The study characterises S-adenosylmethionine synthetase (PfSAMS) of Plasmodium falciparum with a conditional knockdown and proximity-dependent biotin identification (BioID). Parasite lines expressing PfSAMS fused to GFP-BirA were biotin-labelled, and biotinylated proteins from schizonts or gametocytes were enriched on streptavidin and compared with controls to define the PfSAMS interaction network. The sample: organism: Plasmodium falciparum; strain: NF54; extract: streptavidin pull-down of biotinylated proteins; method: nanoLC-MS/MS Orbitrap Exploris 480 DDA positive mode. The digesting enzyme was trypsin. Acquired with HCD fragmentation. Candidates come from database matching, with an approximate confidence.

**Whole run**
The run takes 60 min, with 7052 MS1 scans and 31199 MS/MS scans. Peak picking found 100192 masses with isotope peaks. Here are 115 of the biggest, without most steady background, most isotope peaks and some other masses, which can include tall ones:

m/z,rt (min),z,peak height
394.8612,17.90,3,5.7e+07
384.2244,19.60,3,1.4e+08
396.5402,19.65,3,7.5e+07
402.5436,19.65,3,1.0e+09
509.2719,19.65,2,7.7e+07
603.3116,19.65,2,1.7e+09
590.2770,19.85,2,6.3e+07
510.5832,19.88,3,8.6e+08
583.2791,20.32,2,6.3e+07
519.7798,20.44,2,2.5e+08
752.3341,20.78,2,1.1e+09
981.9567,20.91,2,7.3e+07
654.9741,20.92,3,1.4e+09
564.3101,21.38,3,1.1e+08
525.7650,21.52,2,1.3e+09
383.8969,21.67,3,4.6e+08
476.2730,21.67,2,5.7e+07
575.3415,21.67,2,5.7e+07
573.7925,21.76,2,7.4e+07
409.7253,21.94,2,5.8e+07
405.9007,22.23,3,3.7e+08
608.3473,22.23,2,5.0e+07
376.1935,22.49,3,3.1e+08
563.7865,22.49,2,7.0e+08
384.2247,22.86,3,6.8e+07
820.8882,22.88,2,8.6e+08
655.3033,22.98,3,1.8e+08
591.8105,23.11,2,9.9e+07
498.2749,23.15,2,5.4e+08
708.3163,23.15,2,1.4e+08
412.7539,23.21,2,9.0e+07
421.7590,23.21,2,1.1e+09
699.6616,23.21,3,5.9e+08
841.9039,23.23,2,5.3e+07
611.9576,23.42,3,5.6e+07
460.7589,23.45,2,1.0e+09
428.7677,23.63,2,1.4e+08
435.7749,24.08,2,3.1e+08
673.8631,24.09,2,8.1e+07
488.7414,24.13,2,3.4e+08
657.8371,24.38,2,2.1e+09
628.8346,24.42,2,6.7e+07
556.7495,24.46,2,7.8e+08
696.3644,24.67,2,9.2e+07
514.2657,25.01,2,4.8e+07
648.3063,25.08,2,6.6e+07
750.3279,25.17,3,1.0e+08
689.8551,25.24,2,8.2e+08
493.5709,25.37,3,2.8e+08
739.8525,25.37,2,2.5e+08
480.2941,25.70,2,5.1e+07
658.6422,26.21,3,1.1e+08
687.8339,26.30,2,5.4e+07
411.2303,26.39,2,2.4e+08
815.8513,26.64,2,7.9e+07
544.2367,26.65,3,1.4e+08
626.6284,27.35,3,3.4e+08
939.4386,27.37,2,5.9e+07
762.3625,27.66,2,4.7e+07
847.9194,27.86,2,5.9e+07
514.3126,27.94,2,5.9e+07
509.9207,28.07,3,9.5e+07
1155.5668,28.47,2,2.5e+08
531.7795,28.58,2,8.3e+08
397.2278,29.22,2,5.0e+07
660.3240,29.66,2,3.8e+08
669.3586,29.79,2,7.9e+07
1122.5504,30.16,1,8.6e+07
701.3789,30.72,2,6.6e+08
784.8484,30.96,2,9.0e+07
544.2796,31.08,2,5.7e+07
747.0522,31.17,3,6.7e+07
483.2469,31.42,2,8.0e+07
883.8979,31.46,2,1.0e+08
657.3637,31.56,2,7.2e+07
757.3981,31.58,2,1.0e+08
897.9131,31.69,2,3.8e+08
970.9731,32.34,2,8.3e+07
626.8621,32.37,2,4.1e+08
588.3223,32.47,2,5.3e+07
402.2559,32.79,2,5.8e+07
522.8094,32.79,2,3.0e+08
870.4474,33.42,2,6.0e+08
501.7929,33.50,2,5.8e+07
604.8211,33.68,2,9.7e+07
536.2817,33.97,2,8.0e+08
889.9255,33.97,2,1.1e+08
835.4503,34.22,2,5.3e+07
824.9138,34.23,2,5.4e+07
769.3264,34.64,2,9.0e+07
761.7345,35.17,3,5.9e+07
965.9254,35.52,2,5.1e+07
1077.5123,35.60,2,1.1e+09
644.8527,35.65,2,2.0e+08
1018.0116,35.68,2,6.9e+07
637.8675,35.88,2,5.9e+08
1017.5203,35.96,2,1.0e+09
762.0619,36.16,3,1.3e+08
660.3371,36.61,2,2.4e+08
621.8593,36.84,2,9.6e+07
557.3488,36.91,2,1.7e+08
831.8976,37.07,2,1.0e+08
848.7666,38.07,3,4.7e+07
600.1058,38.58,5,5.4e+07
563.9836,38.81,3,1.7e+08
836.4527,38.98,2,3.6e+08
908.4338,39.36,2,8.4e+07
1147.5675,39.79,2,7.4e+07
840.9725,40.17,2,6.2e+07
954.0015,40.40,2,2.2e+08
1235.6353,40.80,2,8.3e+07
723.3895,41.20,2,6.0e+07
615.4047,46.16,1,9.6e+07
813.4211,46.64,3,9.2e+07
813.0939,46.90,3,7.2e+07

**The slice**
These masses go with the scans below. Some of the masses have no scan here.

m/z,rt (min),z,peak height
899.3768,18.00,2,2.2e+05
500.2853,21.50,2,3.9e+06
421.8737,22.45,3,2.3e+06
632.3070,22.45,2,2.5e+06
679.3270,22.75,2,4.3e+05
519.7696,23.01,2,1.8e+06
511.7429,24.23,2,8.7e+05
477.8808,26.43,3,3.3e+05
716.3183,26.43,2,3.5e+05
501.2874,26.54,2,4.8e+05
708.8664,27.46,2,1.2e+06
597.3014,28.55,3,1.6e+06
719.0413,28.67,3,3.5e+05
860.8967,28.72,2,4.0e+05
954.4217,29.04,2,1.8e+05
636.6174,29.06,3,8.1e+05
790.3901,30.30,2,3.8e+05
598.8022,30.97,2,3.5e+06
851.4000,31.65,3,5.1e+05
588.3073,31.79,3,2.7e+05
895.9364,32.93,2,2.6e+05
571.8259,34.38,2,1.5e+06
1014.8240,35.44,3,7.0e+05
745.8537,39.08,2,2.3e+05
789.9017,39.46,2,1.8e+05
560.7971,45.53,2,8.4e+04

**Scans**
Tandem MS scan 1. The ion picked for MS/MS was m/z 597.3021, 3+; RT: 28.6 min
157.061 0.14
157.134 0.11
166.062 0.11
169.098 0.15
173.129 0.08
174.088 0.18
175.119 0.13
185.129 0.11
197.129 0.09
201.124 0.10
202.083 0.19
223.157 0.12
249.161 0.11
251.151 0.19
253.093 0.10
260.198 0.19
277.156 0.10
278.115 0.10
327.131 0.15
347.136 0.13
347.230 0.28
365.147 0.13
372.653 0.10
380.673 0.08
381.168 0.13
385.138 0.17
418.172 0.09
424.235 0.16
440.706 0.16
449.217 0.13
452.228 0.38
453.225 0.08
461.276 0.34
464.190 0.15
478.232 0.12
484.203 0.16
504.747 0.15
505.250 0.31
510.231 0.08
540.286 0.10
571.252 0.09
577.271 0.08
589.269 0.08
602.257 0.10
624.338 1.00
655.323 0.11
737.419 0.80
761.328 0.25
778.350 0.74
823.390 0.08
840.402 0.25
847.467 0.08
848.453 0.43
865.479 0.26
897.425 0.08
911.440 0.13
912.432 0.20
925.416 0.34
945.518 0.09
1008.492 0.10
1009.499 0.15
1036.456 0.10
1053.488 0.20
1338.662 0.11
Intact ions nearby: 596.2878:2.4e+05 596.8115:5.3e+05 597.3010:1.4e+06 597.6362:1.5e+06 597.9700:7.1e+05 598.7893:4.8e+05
Sequences that fit:
1. NSIHPNDFQIYNSLK (prob. 99%)
Peaks accounted for:
m/z 173.129: internal SI-CO
m/z 174.088: a2
m/z 201.124: internal SI
m/z 202.083: b2
m/z 223.157: internal IH-CO
m/z 249.161: internal IY-CO
m/z 251.151: internal IH
m/z 260.198: y2
m/z 277.156: internal IY
m/z 278.115: internal YN
m/z 327.131: internal PND
m/z 347.136: internal YNS-H2O
m/z 347.230: y3
m/z 365.147: internal YNS
m/z 380.673: b7-H2O++
m/z 381.168: b7-NH3++
m/z 424.235: y7-H2O++
m/z 452.228: b4
m/z 461.276: y4
m/z 464.190: internal HPND
m/z 478.232: internal IYNS
m/z 602.257: internal PNDFQ
m/z 624.338: y5
m/z 737.419: y6
m/z 761.328: b7-NH3
m/z 778.350: b7
m/z 847.467: y7-H2O
m/z 848.453: y7-NH3
m/z 865.479: y7
m/z 897.425: a8
m/z 925.416: b8
m/z 1036.456: b9-NH3
m/z 1053.488: b9
m/z 1338.662: y11

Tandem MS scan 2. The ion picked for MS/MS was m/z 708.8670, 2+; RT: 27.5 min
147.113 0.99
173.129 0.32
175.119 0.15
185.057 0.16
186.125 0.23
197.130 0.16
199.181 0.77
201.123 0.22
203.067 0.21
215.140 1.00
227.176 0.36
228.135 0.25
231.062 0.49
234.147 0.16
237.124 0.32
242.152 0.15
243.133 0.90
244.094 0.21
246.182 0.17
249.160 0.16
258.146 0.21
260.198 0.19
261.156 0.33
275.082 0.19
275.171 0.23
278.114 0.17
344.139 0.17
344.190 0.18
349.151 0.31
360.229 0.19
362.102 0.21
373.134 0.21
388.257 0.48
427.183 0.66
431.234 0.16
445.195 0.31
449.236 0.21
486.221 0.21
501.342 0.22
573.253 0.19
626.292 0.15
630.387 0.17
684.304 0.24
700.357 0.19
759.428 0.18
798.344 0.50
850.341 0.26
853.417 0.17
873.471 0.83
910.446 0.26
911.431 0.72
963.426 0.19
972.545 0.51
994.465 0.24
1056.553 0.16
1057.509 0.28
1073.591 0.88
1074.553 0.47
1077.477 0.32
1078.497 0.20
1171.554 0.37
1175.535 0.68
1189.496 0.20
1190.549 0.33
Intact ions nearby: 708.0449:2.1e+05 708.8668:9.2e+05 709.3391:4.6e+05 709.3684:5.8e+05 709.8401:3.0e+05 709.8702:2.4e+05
Sequences that fit:
1. DDITVNEEILQK (prob. 99%)
Peaks accounted for:
m/z 147.113: y1
m/z 203.067: a2
m/z 231.062: b2
m/z 258.146: y2-NH3
m/z 275.171: y2
m/z 373.134: internal NEE
m/z 388.257: y3
m/z 427.183: b4-H2O
m/z 445.195: b4
m/z 486.221: internal NEEI
m/z 501.342: y4
m/z 630.387: y5
m/z 700.357: p-NH3++
m/z 759.428: y6
m/z 873.471: y7
m/z 972.545: y8
m/z 1056.553: y9-NH3
m/z 1073.591: y9

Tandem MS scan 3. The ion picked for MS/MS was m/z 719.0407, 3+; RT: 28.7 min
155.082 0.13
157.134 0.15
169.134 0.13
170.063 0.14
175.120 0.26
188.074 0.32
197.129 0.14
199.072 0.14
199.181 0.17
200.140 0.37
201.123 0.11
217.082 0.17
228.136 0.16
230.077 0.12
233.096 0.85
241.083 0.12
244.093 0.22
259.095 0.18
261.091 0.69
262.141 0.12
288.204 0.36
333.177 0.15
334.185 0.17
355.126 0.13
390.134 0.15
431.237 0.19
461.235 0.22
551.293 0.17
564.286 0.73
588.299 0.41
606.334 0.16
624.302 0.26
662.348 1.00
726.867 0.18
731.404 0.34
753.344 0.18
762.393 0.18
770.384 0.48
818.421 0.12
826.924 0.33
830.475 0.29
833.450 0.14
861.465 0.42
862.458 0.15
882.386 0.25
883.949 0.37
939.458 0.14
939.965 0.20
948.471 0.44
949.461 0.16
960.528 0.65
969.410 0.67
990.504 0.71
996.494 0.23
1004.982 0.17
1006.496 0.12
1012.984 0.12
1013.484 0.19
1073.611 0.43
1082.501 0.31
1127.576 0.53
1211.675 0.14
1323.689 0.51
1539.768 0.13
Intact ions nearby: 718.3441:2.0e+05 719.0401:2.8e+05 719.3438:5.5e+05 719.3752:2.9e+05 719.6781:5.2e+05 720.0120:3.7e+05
Sequences that fit:
1. ALQTHPNVVIISEEYGAADK (prob. 99%)
Peaks accounted for:
m/z 157.134: a2
m/z 262.141: y2
m/z 333.177: y3
m/z 431.237: b8++
m/z 461.235: y5
m/z 551.293: b5
m/z 624.302: y6
m/z 753.344: y7
m/z 762.393: b7
m/z 861.465: b8
m/z 882.386: y8
m/z 960.528: b9
m/z 969.410: y9
m/z 996.494: b19-NH3++
m/z 1073.611: b10
m/z 1082.501: y10

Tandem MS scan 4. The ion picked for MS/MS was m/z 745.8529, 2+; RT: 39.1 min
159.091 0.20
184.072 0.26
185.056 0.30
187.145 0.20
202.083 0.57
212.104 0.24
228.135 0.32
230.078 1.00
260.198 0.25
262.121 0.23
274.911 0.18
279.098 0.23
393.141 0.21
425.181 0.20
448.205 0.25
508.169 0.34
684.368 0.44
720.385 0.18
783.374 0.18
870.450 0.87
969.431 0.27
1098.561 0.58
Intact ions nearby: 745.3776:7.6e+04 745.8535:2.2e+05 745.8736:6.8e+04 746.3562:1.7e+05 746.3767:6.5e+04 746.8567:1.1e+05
Sequences that fit:
1. NDYDIWFNYIK (prob. 99%)
Peaks accounted for:
m/z 159.091: immonium W
m/z 202.083: a2
m/z 230.078: b2
m/z 260.198: y2
m/z 262.121: internal FN
m/z 279.098: internal DY
m/z 393.141: b3
m/z 425.181: internal FNY
m/z 508.169: b4
m/z 684.368: y5
m/z 870.450: y6
m/z 1098.561: y8

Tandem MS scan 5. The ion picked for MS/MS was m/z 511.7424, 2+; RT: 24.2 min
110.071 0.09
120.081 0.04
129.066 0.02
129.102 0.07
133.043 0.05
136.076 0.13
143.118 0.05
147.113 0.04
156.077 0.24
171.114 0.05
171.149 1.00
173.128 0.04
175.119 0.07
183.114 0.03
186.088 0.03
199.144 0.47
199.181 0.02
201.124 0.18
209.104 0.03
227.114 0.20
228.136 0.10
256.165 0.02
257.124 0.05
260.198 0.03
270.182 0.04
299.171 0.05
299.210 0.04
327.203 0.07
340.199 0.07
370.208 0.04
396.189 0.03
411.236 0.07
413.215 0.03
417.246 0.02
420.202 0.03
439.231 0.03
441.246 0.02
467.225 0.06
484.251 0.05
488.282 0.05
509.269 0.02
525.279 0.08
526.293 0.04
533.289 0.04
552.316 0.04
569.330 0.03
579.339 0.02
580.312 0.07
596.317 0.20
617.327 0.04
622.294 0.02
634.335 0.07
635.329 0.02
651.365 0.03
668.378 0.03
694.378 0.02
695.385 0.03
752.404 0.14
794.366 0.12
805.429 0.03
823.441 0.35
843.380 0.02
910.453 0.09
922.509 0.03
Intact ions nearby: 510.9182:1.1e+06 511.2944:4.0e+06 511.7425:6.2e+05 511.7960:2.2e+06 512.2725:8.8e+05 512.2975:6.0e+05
Sequences that fit:
1. DIC[+57.0215]TIMNR (prob. 90%)
Peaks accounted for:
m/z 133.043: immonium C(cam)
m/z 175.119: y1
m/z 201.124: a2
m/z 420.202: y3
m/z 533.289: y4
m/z 634.335: y5
m/z 794.366: y6

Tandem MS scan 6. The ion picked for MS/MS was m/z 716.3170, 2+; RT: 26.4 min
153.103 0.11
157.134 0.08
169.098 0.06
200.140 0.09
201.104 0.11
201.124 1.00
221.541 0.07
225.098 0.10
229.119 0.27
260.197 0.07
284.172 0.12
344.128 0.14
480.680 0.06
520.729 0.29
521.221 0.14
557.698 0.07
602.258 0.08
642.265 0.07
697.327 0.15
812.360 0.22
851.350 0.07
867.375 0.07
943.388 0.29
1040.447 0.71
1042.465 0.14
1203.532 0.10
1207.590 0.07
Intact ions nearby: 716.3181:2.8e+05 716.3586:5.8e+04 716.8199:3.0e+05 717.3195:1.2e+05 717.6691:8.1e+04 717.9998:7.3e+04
Sequences that fit:
1. DIYPMDYYSHK (prob. 99%)
Peaks accounted for:
m/z 201.124: a2
m/z 225.098: internal SH
m/z 229.119: b2
m/z 284.172: y2
m/z 344.128: internal PMD
m/z 520.729: y8++
m/z 602.258: y9++
m/z 697.327: y5
m/z 812.360: y6
m/z 943.388: y7
m/z 1040.447: y8
m/z 1203.532: y9

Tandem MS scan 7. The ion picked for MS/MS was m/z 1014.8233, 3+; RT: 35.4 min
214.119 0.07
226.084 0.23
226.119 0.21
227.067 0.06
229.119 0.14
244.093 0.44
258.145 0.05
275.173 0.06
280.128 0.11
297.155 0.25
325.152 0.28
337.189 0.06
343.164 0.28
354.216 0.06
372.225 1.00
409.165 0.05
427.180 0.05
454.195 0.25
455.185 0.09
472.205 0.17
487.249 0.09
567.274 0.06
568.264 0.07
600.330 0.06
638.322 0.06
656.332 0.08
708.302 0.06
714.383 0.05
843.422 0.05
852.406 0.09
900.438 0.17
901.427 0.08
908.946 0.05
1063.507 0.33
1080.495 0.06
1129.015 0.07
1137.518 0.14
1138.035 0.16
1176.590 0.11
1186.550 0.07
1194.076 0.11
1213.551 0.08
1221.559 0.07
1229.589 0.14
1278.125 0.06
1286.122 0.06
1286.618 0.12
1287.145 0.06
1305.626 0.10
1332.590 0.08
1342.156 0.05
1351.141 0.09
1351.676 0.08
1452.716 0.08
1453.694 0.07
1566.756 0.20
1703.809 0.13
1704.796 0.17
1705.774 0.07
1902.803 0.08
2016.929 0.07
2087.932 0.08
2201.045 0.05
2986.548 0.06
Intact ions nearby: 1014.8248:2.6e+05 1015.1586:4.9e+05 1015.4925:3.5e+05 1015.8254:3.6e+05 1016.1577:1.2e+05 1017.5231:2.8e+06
Sequences that fit:
1. ENVELALNNNDIHNFEIYGENLDPQK (prob. 99%)
Peaks accounted for:
m/z 214.119: internal NV
m/z 226.084: b2-H2O
m/z 226.119: internal PQ
m/z 227.067: b2-NH3
m/z 229.119: internal VE
m/z 244.093: b2
m/z 258.145: y2-NH3
m/z 275.173: y2
m/z 325.152: b3-H2O
m/z 343.164: b3
m/z 354.216: y3-H2O
m/z 372.225: y3
m/z 454.195: b4-H2O
m/z 455.185: b4-NH3
m/z 472.205: b4
m/z 487.249: y4
m/z 567.274: b5-H2O
m/z 568.264: b5-NH3
m/z 600.330: y5
m/z 638.322: b6-H2O
m/z 656.332: b6
m/z 714.383: y6
m/z 843.422: y7
m/z 852.406: y14++
m/z 900.438: y8
m/z 908.946: y15++
m/z 1063.507: y9
m/z 1080.495: y18++
m/z 1129.015: y19-NH3++
m/z 1137.518: y19++
m/z 1176.590: y10
m/z 1194.076: y20++
m/z 1213.551: b21-NH3++
m/z 1229.589: y21++
m/z 1286.122: y22++
m/z 1286.618: y22++ isotope
m/z 1305.626: y11
m/z 1342.156: y23-NH3++
m/z 1452.716: y12
m/z 1566.756: y13
m/z 1703.809: y14

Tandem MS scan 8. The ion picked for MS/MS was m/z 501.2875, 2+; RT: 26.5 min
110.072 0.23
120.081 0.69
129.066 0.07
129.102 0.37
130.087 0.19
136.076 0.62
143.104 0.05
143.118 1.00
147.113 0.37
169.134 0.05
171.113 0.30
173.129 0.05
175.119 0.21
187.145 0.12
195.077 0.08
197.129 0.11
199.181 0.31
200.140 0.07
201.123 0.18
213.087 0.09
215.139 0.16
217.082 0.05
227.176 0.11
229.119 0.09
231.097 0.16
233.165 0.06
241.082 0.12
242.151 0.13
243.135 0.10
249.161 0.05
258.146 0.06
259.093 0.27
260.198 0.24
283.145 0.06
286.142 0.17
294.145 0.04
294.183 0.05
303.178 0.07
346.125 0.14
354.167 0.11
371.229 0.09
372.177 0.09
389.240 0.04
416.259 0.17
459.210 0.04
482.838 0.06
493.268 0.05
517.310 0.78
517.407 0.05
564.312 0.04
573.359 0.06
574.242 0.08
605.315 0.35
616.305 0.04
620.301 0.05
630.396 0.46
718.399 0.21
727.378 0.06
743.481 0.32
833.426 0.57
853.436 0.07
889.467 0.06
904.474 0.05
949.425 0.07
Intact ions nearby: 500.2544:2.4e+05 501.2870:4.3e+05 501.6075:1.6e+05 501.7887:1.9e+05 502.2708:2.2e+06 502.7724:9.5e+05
Sequences that fit:
1. EELLTLQR (prob. 99%)
Peaks accounted for:
m/z 175.119: y1
m/z 231.097: a2
m/z 241.082: b2-H2O
m/z 259.093: b2
m/z 303.178: y2
m/z 354.167: b3-H2O
m/z 372.177: b3
m/z 416.259: y3
m/z 517.310: y4
m/z 630.396: y5
m/z 743.481: y6
Likely interfering peptide: GLDISEEIK/2 at m/z 502.27, with y1 147.113, b2 171.113, y2 260.198, b3 286.142, y3 389.240, y5 605.315, y6 718.399, y7 833.426

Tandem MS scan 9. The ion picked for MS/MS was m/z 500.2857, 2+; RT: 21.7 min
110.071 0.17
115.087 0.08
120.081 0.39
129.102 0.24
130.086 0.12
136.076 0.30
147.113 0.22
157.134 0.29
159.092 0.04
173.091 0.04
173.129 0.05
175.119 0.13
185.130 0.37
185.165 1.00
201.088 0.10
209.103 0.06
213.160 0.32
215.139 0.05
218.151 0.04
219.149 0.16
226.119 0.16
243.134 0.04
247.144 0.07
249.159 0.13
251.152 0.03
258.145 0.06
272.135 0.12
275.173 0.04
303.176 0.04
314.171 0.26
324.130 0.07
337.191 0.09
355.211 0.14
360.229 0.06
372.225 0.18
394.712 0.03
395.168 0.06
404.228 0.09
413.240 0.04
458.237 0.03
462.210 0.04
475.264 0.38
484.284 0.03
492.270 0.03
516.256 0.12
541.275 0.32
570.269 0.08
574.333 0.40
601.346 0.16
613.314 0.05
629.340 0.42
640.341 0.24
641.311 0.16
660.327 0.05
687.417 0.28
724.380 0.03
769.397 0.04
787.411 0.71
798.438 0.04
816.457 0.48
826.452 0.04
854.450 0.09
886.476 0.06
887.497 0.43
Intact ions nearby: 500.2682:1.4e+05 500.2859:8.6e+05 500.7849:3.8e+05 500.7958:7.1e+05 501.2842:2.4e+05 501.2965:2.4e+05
Sequences that fit:
1. LVFVGEHAK (prob. 99%)
Peaks accounted for:
m/z 110.071: immonium H
m/z 120.081: immonium F
m/z 129.102: y1-H2O
m/z 130.086: y1-NH3
m/z 147.113: y1
m/z 185.165: a2
m/z 213.160: b2
m/z 218.151: y2
m/z 324.130: internal GEH
m/z 355.211: y3
m/z 360.229: b3
m/z 395.168: internal GEHA
m/z 541.275: y5
m/z 640.341: y6
m/z 769.397: y7-H2O
m/z 787.411: y7
m/z 886.476: y8

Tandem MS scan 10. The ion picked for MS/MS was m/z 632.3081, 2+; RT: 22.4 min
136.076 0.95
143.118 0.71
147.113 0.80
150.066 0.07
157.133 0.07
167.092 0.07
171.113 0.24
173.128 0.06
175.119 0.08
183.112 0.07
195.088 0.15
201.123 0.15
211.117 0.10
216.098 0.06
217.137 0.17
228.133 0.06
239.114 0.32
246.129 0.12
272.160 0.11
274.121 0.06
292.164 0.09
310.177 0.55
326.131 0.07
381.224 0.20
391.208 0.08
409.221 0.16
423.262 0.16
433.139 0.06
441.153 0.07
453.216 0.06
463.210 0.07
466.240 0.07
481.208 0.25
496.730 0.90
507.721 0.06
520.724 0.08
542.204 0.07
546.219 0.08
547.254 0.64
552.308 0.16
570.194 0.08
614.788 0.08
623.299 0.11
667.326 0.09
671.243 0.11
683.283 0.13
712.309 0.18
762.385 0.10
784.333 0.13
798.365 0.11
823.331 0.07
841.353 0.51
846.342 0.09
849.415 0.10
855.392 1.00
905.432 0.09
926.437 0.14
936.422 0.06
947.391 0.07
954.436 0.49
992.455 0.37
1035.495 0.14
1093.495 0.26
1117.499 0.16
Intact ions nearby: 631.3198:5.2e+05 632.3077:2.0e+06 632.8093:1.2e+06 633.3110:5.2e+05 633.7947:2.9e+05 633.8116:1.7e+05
Sequences that fit:
1. GITHGMDELYK (prob. 99%)
Peaks accounted for:
m/z 136.076: immonium Y
m/z 143.118: a2
m/z 147.113: y1
m/z 167.092: internal HG-CO
m/z 171.113: b2
m/z 195.088: internal HG
m/z 211.117: internal TH-CO
m/z 239.114: internal TH
m/z 272.160: b3
m/z 292.164: y2-H2O
m/z 310.177: y2
m/z 326.131: internal HGM
m/z 381.224: a4
m/z 391.208: b4-H2O
m/z 409.221: b4
m/z 423.262: y3
m/z 433.139: internal GMDE
m/z 441.153: internal HGMD
m/z 466.240: b5
m/z 496.730: y8++
m/z 547.254: y9++
m/z 552.308: y4
m/z 623.299: p-H2O++
m/z 667.326: y5
m/z 712.309: b7
m/z 798.365: y6
m/z 841.353: b8
m/z 855.392: y7
m/z 926.437: a9
m/z 936.422: b9-H2O
m/z 954.436: b9
m/z 992.455: y8
m/z 1093.495: y9
m/z 1117.499: b10

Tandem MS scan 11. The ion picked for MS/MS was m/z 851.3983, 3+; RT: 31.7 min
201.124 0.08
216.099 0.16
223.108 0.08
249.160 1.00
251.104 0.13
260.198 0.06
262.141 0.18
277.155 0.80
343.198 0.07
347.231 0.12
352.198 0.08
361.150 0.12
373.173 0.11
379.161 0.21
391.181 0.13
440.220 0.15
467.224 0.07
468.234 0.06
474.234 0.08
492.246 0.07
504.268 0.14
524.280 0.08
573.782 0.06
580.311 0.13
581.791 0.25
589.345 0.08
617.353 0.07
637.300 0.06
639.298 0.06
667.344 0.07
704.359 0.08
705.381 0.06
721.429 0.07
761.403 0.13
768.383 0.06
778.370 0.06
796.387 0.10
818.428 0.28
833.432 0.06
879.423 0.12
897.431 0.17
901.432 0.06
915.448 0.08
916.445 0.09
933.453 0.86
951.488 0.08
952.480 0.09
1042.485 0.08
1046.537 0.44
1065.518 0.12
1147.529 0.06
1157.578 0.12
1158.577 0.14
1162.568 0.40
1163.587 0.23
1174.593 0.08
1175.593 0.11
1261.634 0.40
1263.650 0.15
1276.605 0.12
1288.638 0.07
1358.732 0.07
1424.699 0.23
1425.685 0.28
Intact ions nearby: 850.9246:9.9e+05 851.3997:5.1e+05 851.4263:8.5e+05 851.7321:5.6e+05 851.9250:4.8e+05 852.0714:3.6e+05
Sequences that fit:
1. TIHDLSETYSENPNDDNFLSLK (prob. 99%)
Peaks accounted for:
m/z 260.198: y2
m/z 347.231: y3
m/z 352.198: b3
m/z 440.220: b8-H2O++
m/z 467.224: b4
m/z 580.311: b5
m/z 581.791: y10++
m/z 667.344: b6
m/z 721.429: y6
m/z 778.370: b7-H2O
m/z 796.387: b7
m/z 818.428: y7-H2O
m/z 879.423: b8-H2O
m/z 897.431: b8
m/z 933.453: y8-H2O
m/z 951.488: y8
m/z 1042.485: b9-H2O
m/z 1065.518: y9
m/z 1147.529: b10
m/z 1162.568: y10
m/z 1276.605: y11

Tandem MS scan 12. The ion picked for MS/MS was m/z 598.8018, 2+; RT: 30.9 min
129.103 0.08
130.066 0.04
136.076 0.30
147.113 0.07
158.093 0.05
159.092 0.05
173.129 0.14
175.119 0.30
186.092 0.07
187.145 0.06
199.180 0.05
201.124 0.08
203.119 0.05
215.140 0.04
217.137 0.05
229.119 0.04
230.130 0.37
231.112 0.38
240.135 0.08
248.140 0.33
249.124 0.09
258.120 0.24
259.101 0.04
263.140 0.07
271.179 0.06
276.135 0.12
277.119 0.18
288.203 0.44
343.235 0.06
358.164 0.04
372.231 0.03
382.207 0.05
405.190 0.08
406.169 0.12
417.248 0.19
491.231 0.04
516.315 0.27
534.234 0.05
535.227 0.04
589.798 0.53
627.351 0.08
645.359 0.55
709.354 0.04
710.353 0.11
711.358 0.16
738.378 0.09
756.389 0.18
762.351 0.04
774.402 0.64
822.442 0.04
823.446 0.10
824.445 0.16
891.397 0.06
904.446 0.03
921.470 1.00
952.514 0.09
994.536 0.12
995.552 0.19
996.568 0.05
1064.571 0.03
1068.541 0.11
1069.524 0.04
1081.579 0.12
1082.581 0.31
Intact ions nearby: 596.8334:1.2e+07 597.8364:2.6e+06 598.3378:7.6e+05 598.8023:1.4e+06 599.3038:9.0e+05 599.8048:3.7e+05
Sequences that fit:
1. QFFEEVEIR (prob. 99%)
Peaks accounted for:
m/z 158.093: y1-NH3
m/z 175.119: y1
m/z 201.124: internal EV-CO
m/z 229.119: internal EV
m/z 248.140: a2
m/z 249.124: internal FE-CO
m/z 271.179: y2-NH3
m/z 276.135: b2
m/z 277.119: internal FE
m/z 288.203: y2
m/z 358.164: internal EEV
m/z 405.190: b3-H2O
m/z 417.248: y3
m/z 516.315: y4
m/z 534.234: b4-H2O
m/z 589.798: p-H2O++
m/z 627.351: y5-H2O
m/z 645.359: y5
m/z 756.389: y6-H2O
m/z 762.351: b6-H2O
m/z 774.402: y6
m/z 891.397: b7-H2O
m/z 904.446: y7-NH3
m/z 921.470: y7
m/z 1068.541: y8

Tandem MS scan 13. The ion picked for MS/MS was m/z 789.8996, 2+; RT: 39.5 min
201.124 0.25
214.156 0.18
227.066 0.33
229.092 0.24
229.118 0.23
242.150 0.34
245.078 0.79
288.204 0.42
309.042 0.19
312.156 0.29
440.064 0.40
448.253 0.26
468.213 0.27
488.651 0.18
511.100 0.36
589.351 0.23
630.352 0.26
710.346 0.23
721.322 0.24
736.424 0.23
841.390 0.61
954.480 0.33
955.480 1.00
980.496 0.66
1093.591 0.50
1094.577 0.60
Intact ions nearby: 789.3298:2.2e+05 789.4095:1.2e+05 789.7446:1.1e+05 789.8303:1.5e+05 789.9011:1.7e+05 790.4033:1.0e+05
Sequences that fit:
1. EDIQIDEFTDLIK (prob. 90%)
Peaks accounted for:
m/z 227.066: b2-H2O
m/z 245.078: b2
m/z 468.213: b4-H2O
m/z 589.351: y5
m/z 736.424: y6
m/z 980.496: y8
m/z 1093.591: y9

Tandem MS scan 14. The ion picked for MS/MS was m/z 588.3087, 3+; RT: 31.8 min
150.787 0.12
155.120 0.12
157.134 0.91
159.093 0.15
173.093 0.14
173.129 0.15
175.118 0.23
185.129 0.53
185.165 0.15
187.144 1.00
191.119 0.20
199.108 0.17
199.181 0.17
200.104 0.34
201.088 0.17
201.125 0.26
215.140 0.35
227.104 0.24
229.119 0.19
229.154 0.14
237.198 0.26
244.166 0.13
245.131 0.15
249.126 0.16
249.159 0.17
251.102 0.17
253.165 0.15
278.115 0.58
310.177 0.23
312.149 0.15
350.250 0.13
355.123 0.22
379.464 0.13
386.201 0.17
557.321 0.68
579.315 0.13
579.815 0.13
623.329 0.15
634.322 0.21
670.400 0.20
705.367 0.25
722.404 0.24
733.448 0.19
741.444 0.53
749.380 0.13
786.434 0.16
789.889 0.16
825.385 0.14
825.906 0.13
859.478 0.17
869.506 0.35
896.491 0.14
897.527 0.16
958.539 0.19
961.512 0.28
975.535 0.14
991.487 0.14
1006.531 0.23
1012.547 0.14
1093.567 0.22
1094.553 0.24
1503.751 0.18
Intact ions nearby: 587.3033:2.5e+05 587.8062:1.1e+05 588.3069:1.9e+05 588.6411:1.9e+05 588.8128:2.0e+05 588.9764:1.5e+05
Sequences that fit:
1. LAEENLSFHVAELYK (prob. 99%)
Peaks accounted for:
m/z 157.134: a2
m/z 185.129: b2
m/z 310.177: y2
m/z 623.329: y5
m/z 722.404: y6
m/z 789.889: y13++
m/z 859.478: y7
m/z 1006.531: y8
m/z 1093.567: y9

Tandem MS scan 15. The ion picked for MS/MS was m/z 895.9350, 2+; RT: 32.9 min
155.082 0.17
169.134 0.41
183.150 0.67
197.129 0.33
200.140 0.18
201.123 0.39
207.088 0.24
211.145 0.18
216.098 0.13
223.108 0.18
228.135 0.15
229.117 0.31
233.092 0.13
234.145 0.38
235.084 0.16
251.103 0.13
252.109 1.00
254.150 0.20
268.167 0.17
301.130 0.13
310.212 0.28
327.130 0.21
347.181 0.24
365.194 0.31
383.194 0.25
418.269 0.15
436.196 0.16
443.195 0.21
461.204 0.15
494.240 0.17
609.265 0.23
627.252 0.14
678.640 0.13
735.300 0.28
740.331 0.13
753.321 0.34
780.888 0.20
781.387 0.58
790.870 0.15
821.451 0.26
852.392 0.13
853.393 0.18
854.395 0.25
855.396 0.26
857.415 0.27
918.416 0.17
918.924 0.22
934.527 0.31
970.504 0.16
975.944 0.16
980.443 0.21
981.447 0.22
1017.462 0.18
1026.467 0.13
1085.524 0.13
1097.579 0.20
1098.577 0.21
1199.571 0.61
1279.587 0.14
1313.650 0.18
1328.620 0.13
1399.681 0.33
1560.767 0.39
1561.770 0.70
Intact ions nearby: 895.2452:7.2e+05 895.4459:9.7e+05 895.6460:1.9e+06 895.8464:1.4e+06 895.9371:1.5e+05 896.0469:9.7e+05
Sequences that fit:
1. EVYSINDINEYYIR (prob. 90%)
Peaks accounted for:
m/z 201.123: a2
m/z 229.117: b2
m/z 461.204: b4-H2O
m/z 857.415: y6
m/z 970.504: y7
m/z 1085.524: y8
m/z 1199.571: y9
m/z 1399.681: y11

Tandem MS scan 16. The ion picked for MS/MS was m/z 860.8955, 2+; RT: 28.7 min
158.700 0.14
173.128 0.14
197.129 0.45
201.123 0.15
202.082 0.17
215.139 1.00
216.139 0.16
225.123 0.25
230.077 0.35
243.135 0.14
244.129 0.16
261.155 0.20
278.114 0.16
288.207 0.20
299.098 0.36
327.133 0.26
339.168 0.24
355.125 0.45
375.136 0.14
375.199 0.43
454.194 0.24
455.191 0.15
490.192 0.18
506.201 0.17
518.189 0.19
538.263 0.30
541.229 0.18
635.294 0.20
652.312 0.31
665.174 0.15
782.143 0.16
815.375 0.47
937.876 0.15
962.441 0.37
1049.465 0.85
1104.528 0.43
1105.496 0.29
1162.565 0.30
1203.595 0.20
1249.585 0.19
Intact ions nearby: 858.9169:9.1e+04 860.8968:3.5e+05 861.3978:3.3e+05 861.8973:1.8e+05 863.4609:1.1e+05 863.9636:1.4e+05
Sequences that fit:
1. EINDSLSFYNYNNK (prob. 99%)
Peaks accounted for:
m/z 173.128: internal SL-CO
m/z 201.123: internal SL
m/z 202.082: internal ND-CO
m/z 215.139: a2
m/z 225.123: b2-H2O
m/z 230.077: internal ND
m/z 243.135: b2
m/z 244.129: y2-NH3
m/z 261.155: y2
m/z 278.114: internal YN
m/z 339.168: b3-H2O
m/z 375.199: y3
m/z 454.194: b4-H2O
m/z 506.201: internal NYNN
m/z 538.263: y4
m/z 541.229: b5-H2O
m/z 652.312: y5
m/z 815.375: y6
m/z 962.441: y7
m/z 1049.465: y8
m/z 1162.565: y9
m/z 1249.585: y10

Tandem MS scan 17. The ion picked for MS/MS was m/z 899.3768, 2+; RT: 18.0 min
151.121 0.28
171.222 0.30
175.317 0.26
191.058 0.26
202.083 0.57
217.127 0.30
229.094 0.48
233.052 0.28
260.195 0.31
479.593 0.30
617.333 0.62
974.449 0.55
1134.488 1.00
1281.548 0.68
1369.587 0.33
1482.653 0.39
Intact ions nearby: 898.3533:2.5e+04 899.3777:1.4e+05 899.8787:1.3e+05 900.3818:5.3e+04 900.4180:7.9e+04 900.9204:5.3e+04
Sequences that fit:
1. NSNNSFC[+57.0215]NNEENNLK (prob. 99%)
Peaks accounted for:
m/z 202.083: b2
m/z 229.094: internal NN
m/z 260.195: y2
m/z 617.333: y5
m/z 974.449: y8
m/z 1134.488: y9
m/z 1281.548: y10
m/z 1482.653: y12

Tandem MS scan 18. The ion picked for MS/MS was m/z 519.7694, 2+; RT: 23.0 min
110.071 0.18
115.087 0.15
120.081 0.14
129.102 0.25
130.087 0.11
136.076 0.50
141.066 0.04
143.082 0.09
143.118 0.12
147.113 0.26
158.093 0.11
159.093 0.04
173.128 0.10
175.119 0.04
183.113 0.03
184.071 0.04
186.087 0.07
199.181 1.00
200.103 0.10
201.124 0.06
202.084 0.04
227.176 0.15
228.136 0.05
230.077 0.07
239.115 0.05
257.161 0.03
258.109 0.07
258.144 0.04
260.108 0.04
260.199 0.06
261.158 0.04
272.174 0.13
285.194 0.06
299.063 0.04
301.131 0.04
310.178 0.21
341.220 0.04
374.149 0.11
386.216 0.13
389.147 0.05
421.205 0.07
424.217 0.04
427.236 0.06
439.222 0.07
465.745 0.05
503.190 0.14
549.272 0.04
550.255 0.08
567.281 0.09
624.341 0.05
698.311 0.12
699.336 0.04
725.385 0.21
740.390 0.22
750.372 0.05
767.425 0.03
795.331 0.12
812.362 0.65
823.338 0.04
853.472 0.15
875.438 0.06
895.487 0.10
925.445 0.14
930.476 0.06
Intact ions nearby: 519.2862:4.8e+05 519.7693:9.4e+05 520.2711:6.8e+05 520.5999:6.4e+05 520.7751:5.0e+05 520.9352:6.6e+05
Sequences that fit:
1. LINMQEYK (prob. 99%)
Peaks accounted for:
m/z 129.102: y1-H2O
m/z 130.087: y1-NH3
m/z 136.076: immonium Y
m/z 147.113: y1
m/z 199.181: a2
m/z 227.176: b2
m/z 228.136: internal IN
m/z 258.109: internal QE
m/z 260.108: internal MQ
m/z 310.178: y2
m/z 341.220: b3
m/z 374.149: internal NMQ
m/z 389.147: internal MQE
m/z 421.205: y3-H2O
m/z 439.222: y3
m/z 503.190: internal NMQE
m/z 549.272: y4-H2O
m/z 550.255: y4-NH3
m/z 567.281: y4
m/z 698.311: y5
m/z 795.331: y6-NH3
m/z 812.362: y6
m/z 925.445: y7
Likely interfering peptide: AAGITSLNYK/2 at m/z 519.29, with b2 143.082, b3 200.103, y3 424.217, y5 624.341, y6 725.385, y8 895.487

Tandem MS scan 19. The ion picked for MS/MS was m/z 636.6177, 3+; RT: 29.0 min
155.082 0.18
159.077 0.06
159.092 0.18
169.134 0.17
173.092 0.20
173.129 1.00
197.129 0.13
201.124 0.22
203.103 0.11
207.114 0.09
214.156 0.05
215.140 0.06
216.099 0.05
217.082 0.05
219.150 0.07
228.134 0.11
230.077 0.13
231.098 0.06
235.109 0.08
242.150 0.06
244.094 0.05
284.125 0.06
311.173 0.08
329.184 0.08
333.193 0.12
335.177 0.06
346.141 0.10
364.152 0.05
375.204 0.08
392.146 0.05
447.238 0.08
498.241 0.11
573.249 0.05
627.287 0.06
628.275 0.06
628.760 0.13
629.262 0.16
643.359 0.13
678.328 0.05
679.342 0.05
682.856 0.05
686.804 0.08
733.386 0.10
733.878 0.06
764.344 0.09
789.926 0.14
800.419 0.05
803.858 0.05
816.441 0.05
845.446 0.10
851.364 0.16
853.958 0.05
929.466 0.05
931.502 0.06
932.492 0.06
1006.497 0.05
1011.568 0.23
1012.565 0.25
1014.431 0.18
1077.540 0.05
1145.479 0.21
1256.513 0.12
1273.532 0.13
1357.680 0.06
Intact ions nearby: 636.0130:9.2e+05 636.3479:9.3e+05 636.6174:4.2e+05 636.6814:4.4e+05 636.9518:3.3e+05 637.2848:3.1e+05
Sequences that fit:
1. ATESFVQMYSHEYGMK (prob. 99%)
Peaks accounted for:
m/z 155.082: b2-H2O
m/z 173.092: b2
m/z 284.125: b3-H2O
m/z 335.177: y3
m/z 346.141: internal ESF-H2O
m/z 364.152: internal ESF
m/z 375.204: internal FVQ
m/z 498.241: y4
m/z 573.249: y9++
m/z 627.287: y5
m/z 628.275: y10-H2O++
m/z 628.760: y10-NH3++
m/z 629.262: y10-NH3++ isotope
m/z 686.804: y11++
m/z 764.344: y6
m/z 803.858: y13++
m/z 851.364: y7
m/z 1014.431: y8
m/z 1145.479: y9
m/z 1256.513: y10-NH3
m/z 1273.532: y10
Likely interfering peptide: SLQLTNTHPVATPVNWK/3 at m/z 636.01, with b2 201.124, b3 329.184, y2 333.193, y3 447.238, y5 643.359, y9 1011.568

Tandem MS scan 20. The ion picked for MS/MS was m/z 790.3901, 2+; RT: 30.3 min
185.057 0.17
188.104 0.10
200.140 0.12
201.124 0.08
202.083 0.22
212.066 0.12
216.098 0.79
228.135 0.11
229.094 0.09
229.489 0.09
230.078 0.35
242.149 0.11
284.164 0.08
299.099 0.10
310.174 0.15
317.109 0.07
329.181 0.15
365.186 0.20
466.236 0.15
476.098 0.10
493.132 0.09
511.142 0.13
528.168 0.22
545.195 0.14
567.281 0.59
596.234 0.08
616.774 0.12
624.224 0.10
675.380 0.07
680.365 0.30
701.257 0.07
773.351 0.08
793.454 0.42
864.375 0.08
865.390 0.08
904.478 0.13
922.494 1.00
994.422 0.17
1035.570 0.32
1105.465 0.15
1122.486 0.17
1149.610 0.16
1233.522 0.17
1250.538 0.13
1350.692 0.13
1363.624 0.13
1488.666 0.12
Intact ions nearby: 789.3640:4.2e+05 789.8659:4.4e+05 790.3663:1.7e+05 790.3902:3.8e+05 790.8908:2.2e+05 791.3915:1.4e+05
Sequences that fit:
1. DNSNNIELITTSMK (prob. 99%)
Peaks accounted for:
m/z 200.140: internal NI-CO
m/z 202.083: a2
m/z 212.066: b2-H2O
m/z 228.135: internal NI
m/z 229.094: internal NN
m/z 230.078: b2
m/z 299.099: b3-H2O
m/z 317.109: b3
m/z 365.186: y3
m/z 466.236: y4
m/z 528.168: b5-NH3
m/z 545.195: b5
m/z 567.281: y5
m/z 680.365: y6
m/z 793.454: y7
m/z 904.478: y8-H2O
m/z 922.494: y8
m/z 1035.570: y9
m/z 1149.610: y10
m/z 1350.692: y12

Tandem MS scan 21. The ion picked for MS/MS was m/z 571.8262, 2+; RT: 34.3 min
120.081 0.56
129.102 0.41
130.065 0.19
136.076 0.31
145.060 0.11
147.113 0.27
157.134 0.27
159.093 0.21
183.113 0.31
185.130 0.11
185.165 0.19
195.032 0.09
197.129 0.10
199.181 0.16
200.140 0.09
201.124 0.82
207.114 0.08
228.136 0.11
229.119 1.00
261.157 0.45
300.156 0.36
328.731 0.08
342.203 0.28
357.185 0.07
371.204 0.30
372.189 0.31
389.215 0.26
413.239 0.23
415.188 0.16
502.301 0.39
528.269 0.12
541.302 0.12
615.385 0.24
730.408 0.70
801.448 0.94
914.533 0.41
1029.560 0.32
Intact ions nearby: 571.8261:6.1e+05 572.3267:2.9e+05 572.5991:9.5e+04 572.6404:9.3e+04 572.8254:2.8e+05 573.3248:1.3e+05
Sequences that fit:
1. LDIADIIQNK (prob. 99%)
Peaks accounted for:
m/z 129.102: y1-H2O
m/z 147.113: y1
m/z 157.134: internal IA-CO
m/z 185.130: internal IA
m/z 201.124: a2
m/z 229.119: b2
m/z 261.157: y2
m/z 300.156: internal DIA
m/z 342.203: b3
m/z 371.204: y3-H2O
m/z 372.189: y3-NH3
m/z 389.215: y3
m/z 413.239: b4
m/z 502.301: y4
m/z 528.269: b5
m/z 615.385: y5
m/z 730.408: y6
m/z 801.448: y7
m/z 914.533: y8
m/z 1029.560: y9

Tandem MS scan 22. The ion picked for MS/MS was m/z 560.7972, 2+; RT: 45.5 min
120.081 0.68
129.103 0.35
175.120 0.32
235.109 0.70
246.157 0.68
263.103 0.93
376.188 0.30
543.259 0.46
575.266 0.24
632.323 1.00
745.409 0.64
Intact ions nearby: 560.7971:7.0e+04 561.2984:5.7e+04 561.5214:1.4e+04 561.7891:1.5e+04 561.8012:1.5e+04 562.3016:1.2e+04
Sequences that fit:
1. DFLIYFFR (prob. 99%)
Peaks accounted for:
m/z 120.081: immonium F
m/z 175.120: y1
m/z 235.109: a2
m/z 263.103: b2
m/z 376.188: b3
m/z 632.323: y4
m/z 745.409: y5

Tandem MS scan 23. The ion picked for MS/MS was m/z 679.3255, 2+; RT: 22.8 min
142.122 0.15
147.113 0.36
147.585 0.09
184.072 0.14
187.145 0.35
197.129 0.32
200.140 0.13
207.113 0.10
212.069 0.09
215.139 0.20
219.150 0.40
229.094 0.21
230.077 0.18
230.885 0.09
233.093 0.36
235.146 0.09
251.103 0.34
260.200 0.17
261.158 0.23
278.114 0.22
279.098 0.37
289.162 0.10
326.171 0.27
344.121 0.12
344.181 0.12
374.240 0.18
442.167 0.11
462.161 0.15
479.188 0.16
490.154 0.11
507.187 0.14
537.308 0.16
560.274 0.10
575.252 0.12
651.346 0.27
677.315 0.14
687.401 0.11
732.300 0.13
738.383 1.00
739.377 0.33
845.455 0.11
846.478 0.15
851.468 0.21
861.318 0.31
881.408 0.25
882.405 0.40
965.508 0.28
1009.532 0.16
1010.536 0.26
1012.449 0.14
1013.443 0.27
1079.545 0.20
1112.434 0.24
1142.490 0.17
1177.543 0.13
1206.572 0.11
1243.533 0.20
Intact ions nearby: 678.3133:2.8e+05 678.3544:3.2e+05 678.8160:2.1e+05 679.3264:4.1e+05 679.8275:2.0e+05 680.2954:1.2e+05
Sequences that fit:
1. YDNNLSNYNLK (prob. 99%)
Peaks accounted for:
m/z 147.113: y1
m/z 251.103: a2
m/z 260.200: y2
m/z 279.098: b2
m/z 326.171: y5++
m/z 344.121: internal DNN
m/z 374.240: y3
m/z 479.188: a4
m/z 490.154: b4-NH3
m/z 507.187: b4
m/z 537.308: y4
m/z 651.346: y5
m/z 738.383: y6
m/z 851.468: y7
m/z 965.508: y8
m/z 1079.545: y9
m/z 1177.543: y10-NH3

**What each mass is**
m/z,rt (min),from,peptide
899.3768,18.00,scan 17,NSNNSFC[+57.0215]NNEENNLK
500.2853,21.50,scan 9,LVFVGEHAK
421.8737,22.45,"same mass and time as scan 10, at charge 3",GITHGMDELYK
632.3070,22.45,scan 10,GITHGMDELYK
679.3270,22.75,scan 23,YDNNLSNYNLK
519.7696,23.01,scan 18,LINMQEYK
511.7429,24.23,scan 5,DIC[+57.0215]TIMNR
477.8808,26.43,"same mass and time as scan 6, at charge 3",DIYPMDYYSHK
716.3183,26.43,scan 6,DIYPMDYYSHK
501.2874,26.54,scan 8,EELLTLQR
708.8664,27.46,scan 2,DDITVNEEILQK
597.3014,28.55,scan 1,NSIHPNDFQIYNSLK
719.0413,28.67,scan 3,ALQTHPNVVIISEEYGAADK
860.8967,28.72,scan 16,EINDSLSFYNYNNK
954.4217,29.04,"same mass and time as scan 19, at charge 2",ATESFVQMYSHEYGMK
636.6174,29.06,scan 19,ATESFVQMYSHEYGMK
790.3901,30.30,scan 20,DNSNNIELITTSMK
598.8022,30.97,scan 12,QFFEEVEIR
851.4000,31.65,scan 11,TIHDLSETYSENPNDDNFLSLK
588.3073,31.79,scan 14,LAEENLSFHVAELYK
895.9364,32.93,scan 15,EVYSINDINEYYIR
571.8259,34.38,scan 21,LDIADIIQNK
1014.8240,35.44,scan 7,ENVELALNNNDIHNFEIYGENLDPQK
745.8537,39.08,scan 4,NDYDIWFNYIK
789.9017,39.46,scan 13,EDIQIDEFTDLIK
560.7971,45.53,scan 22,DFLIYFFR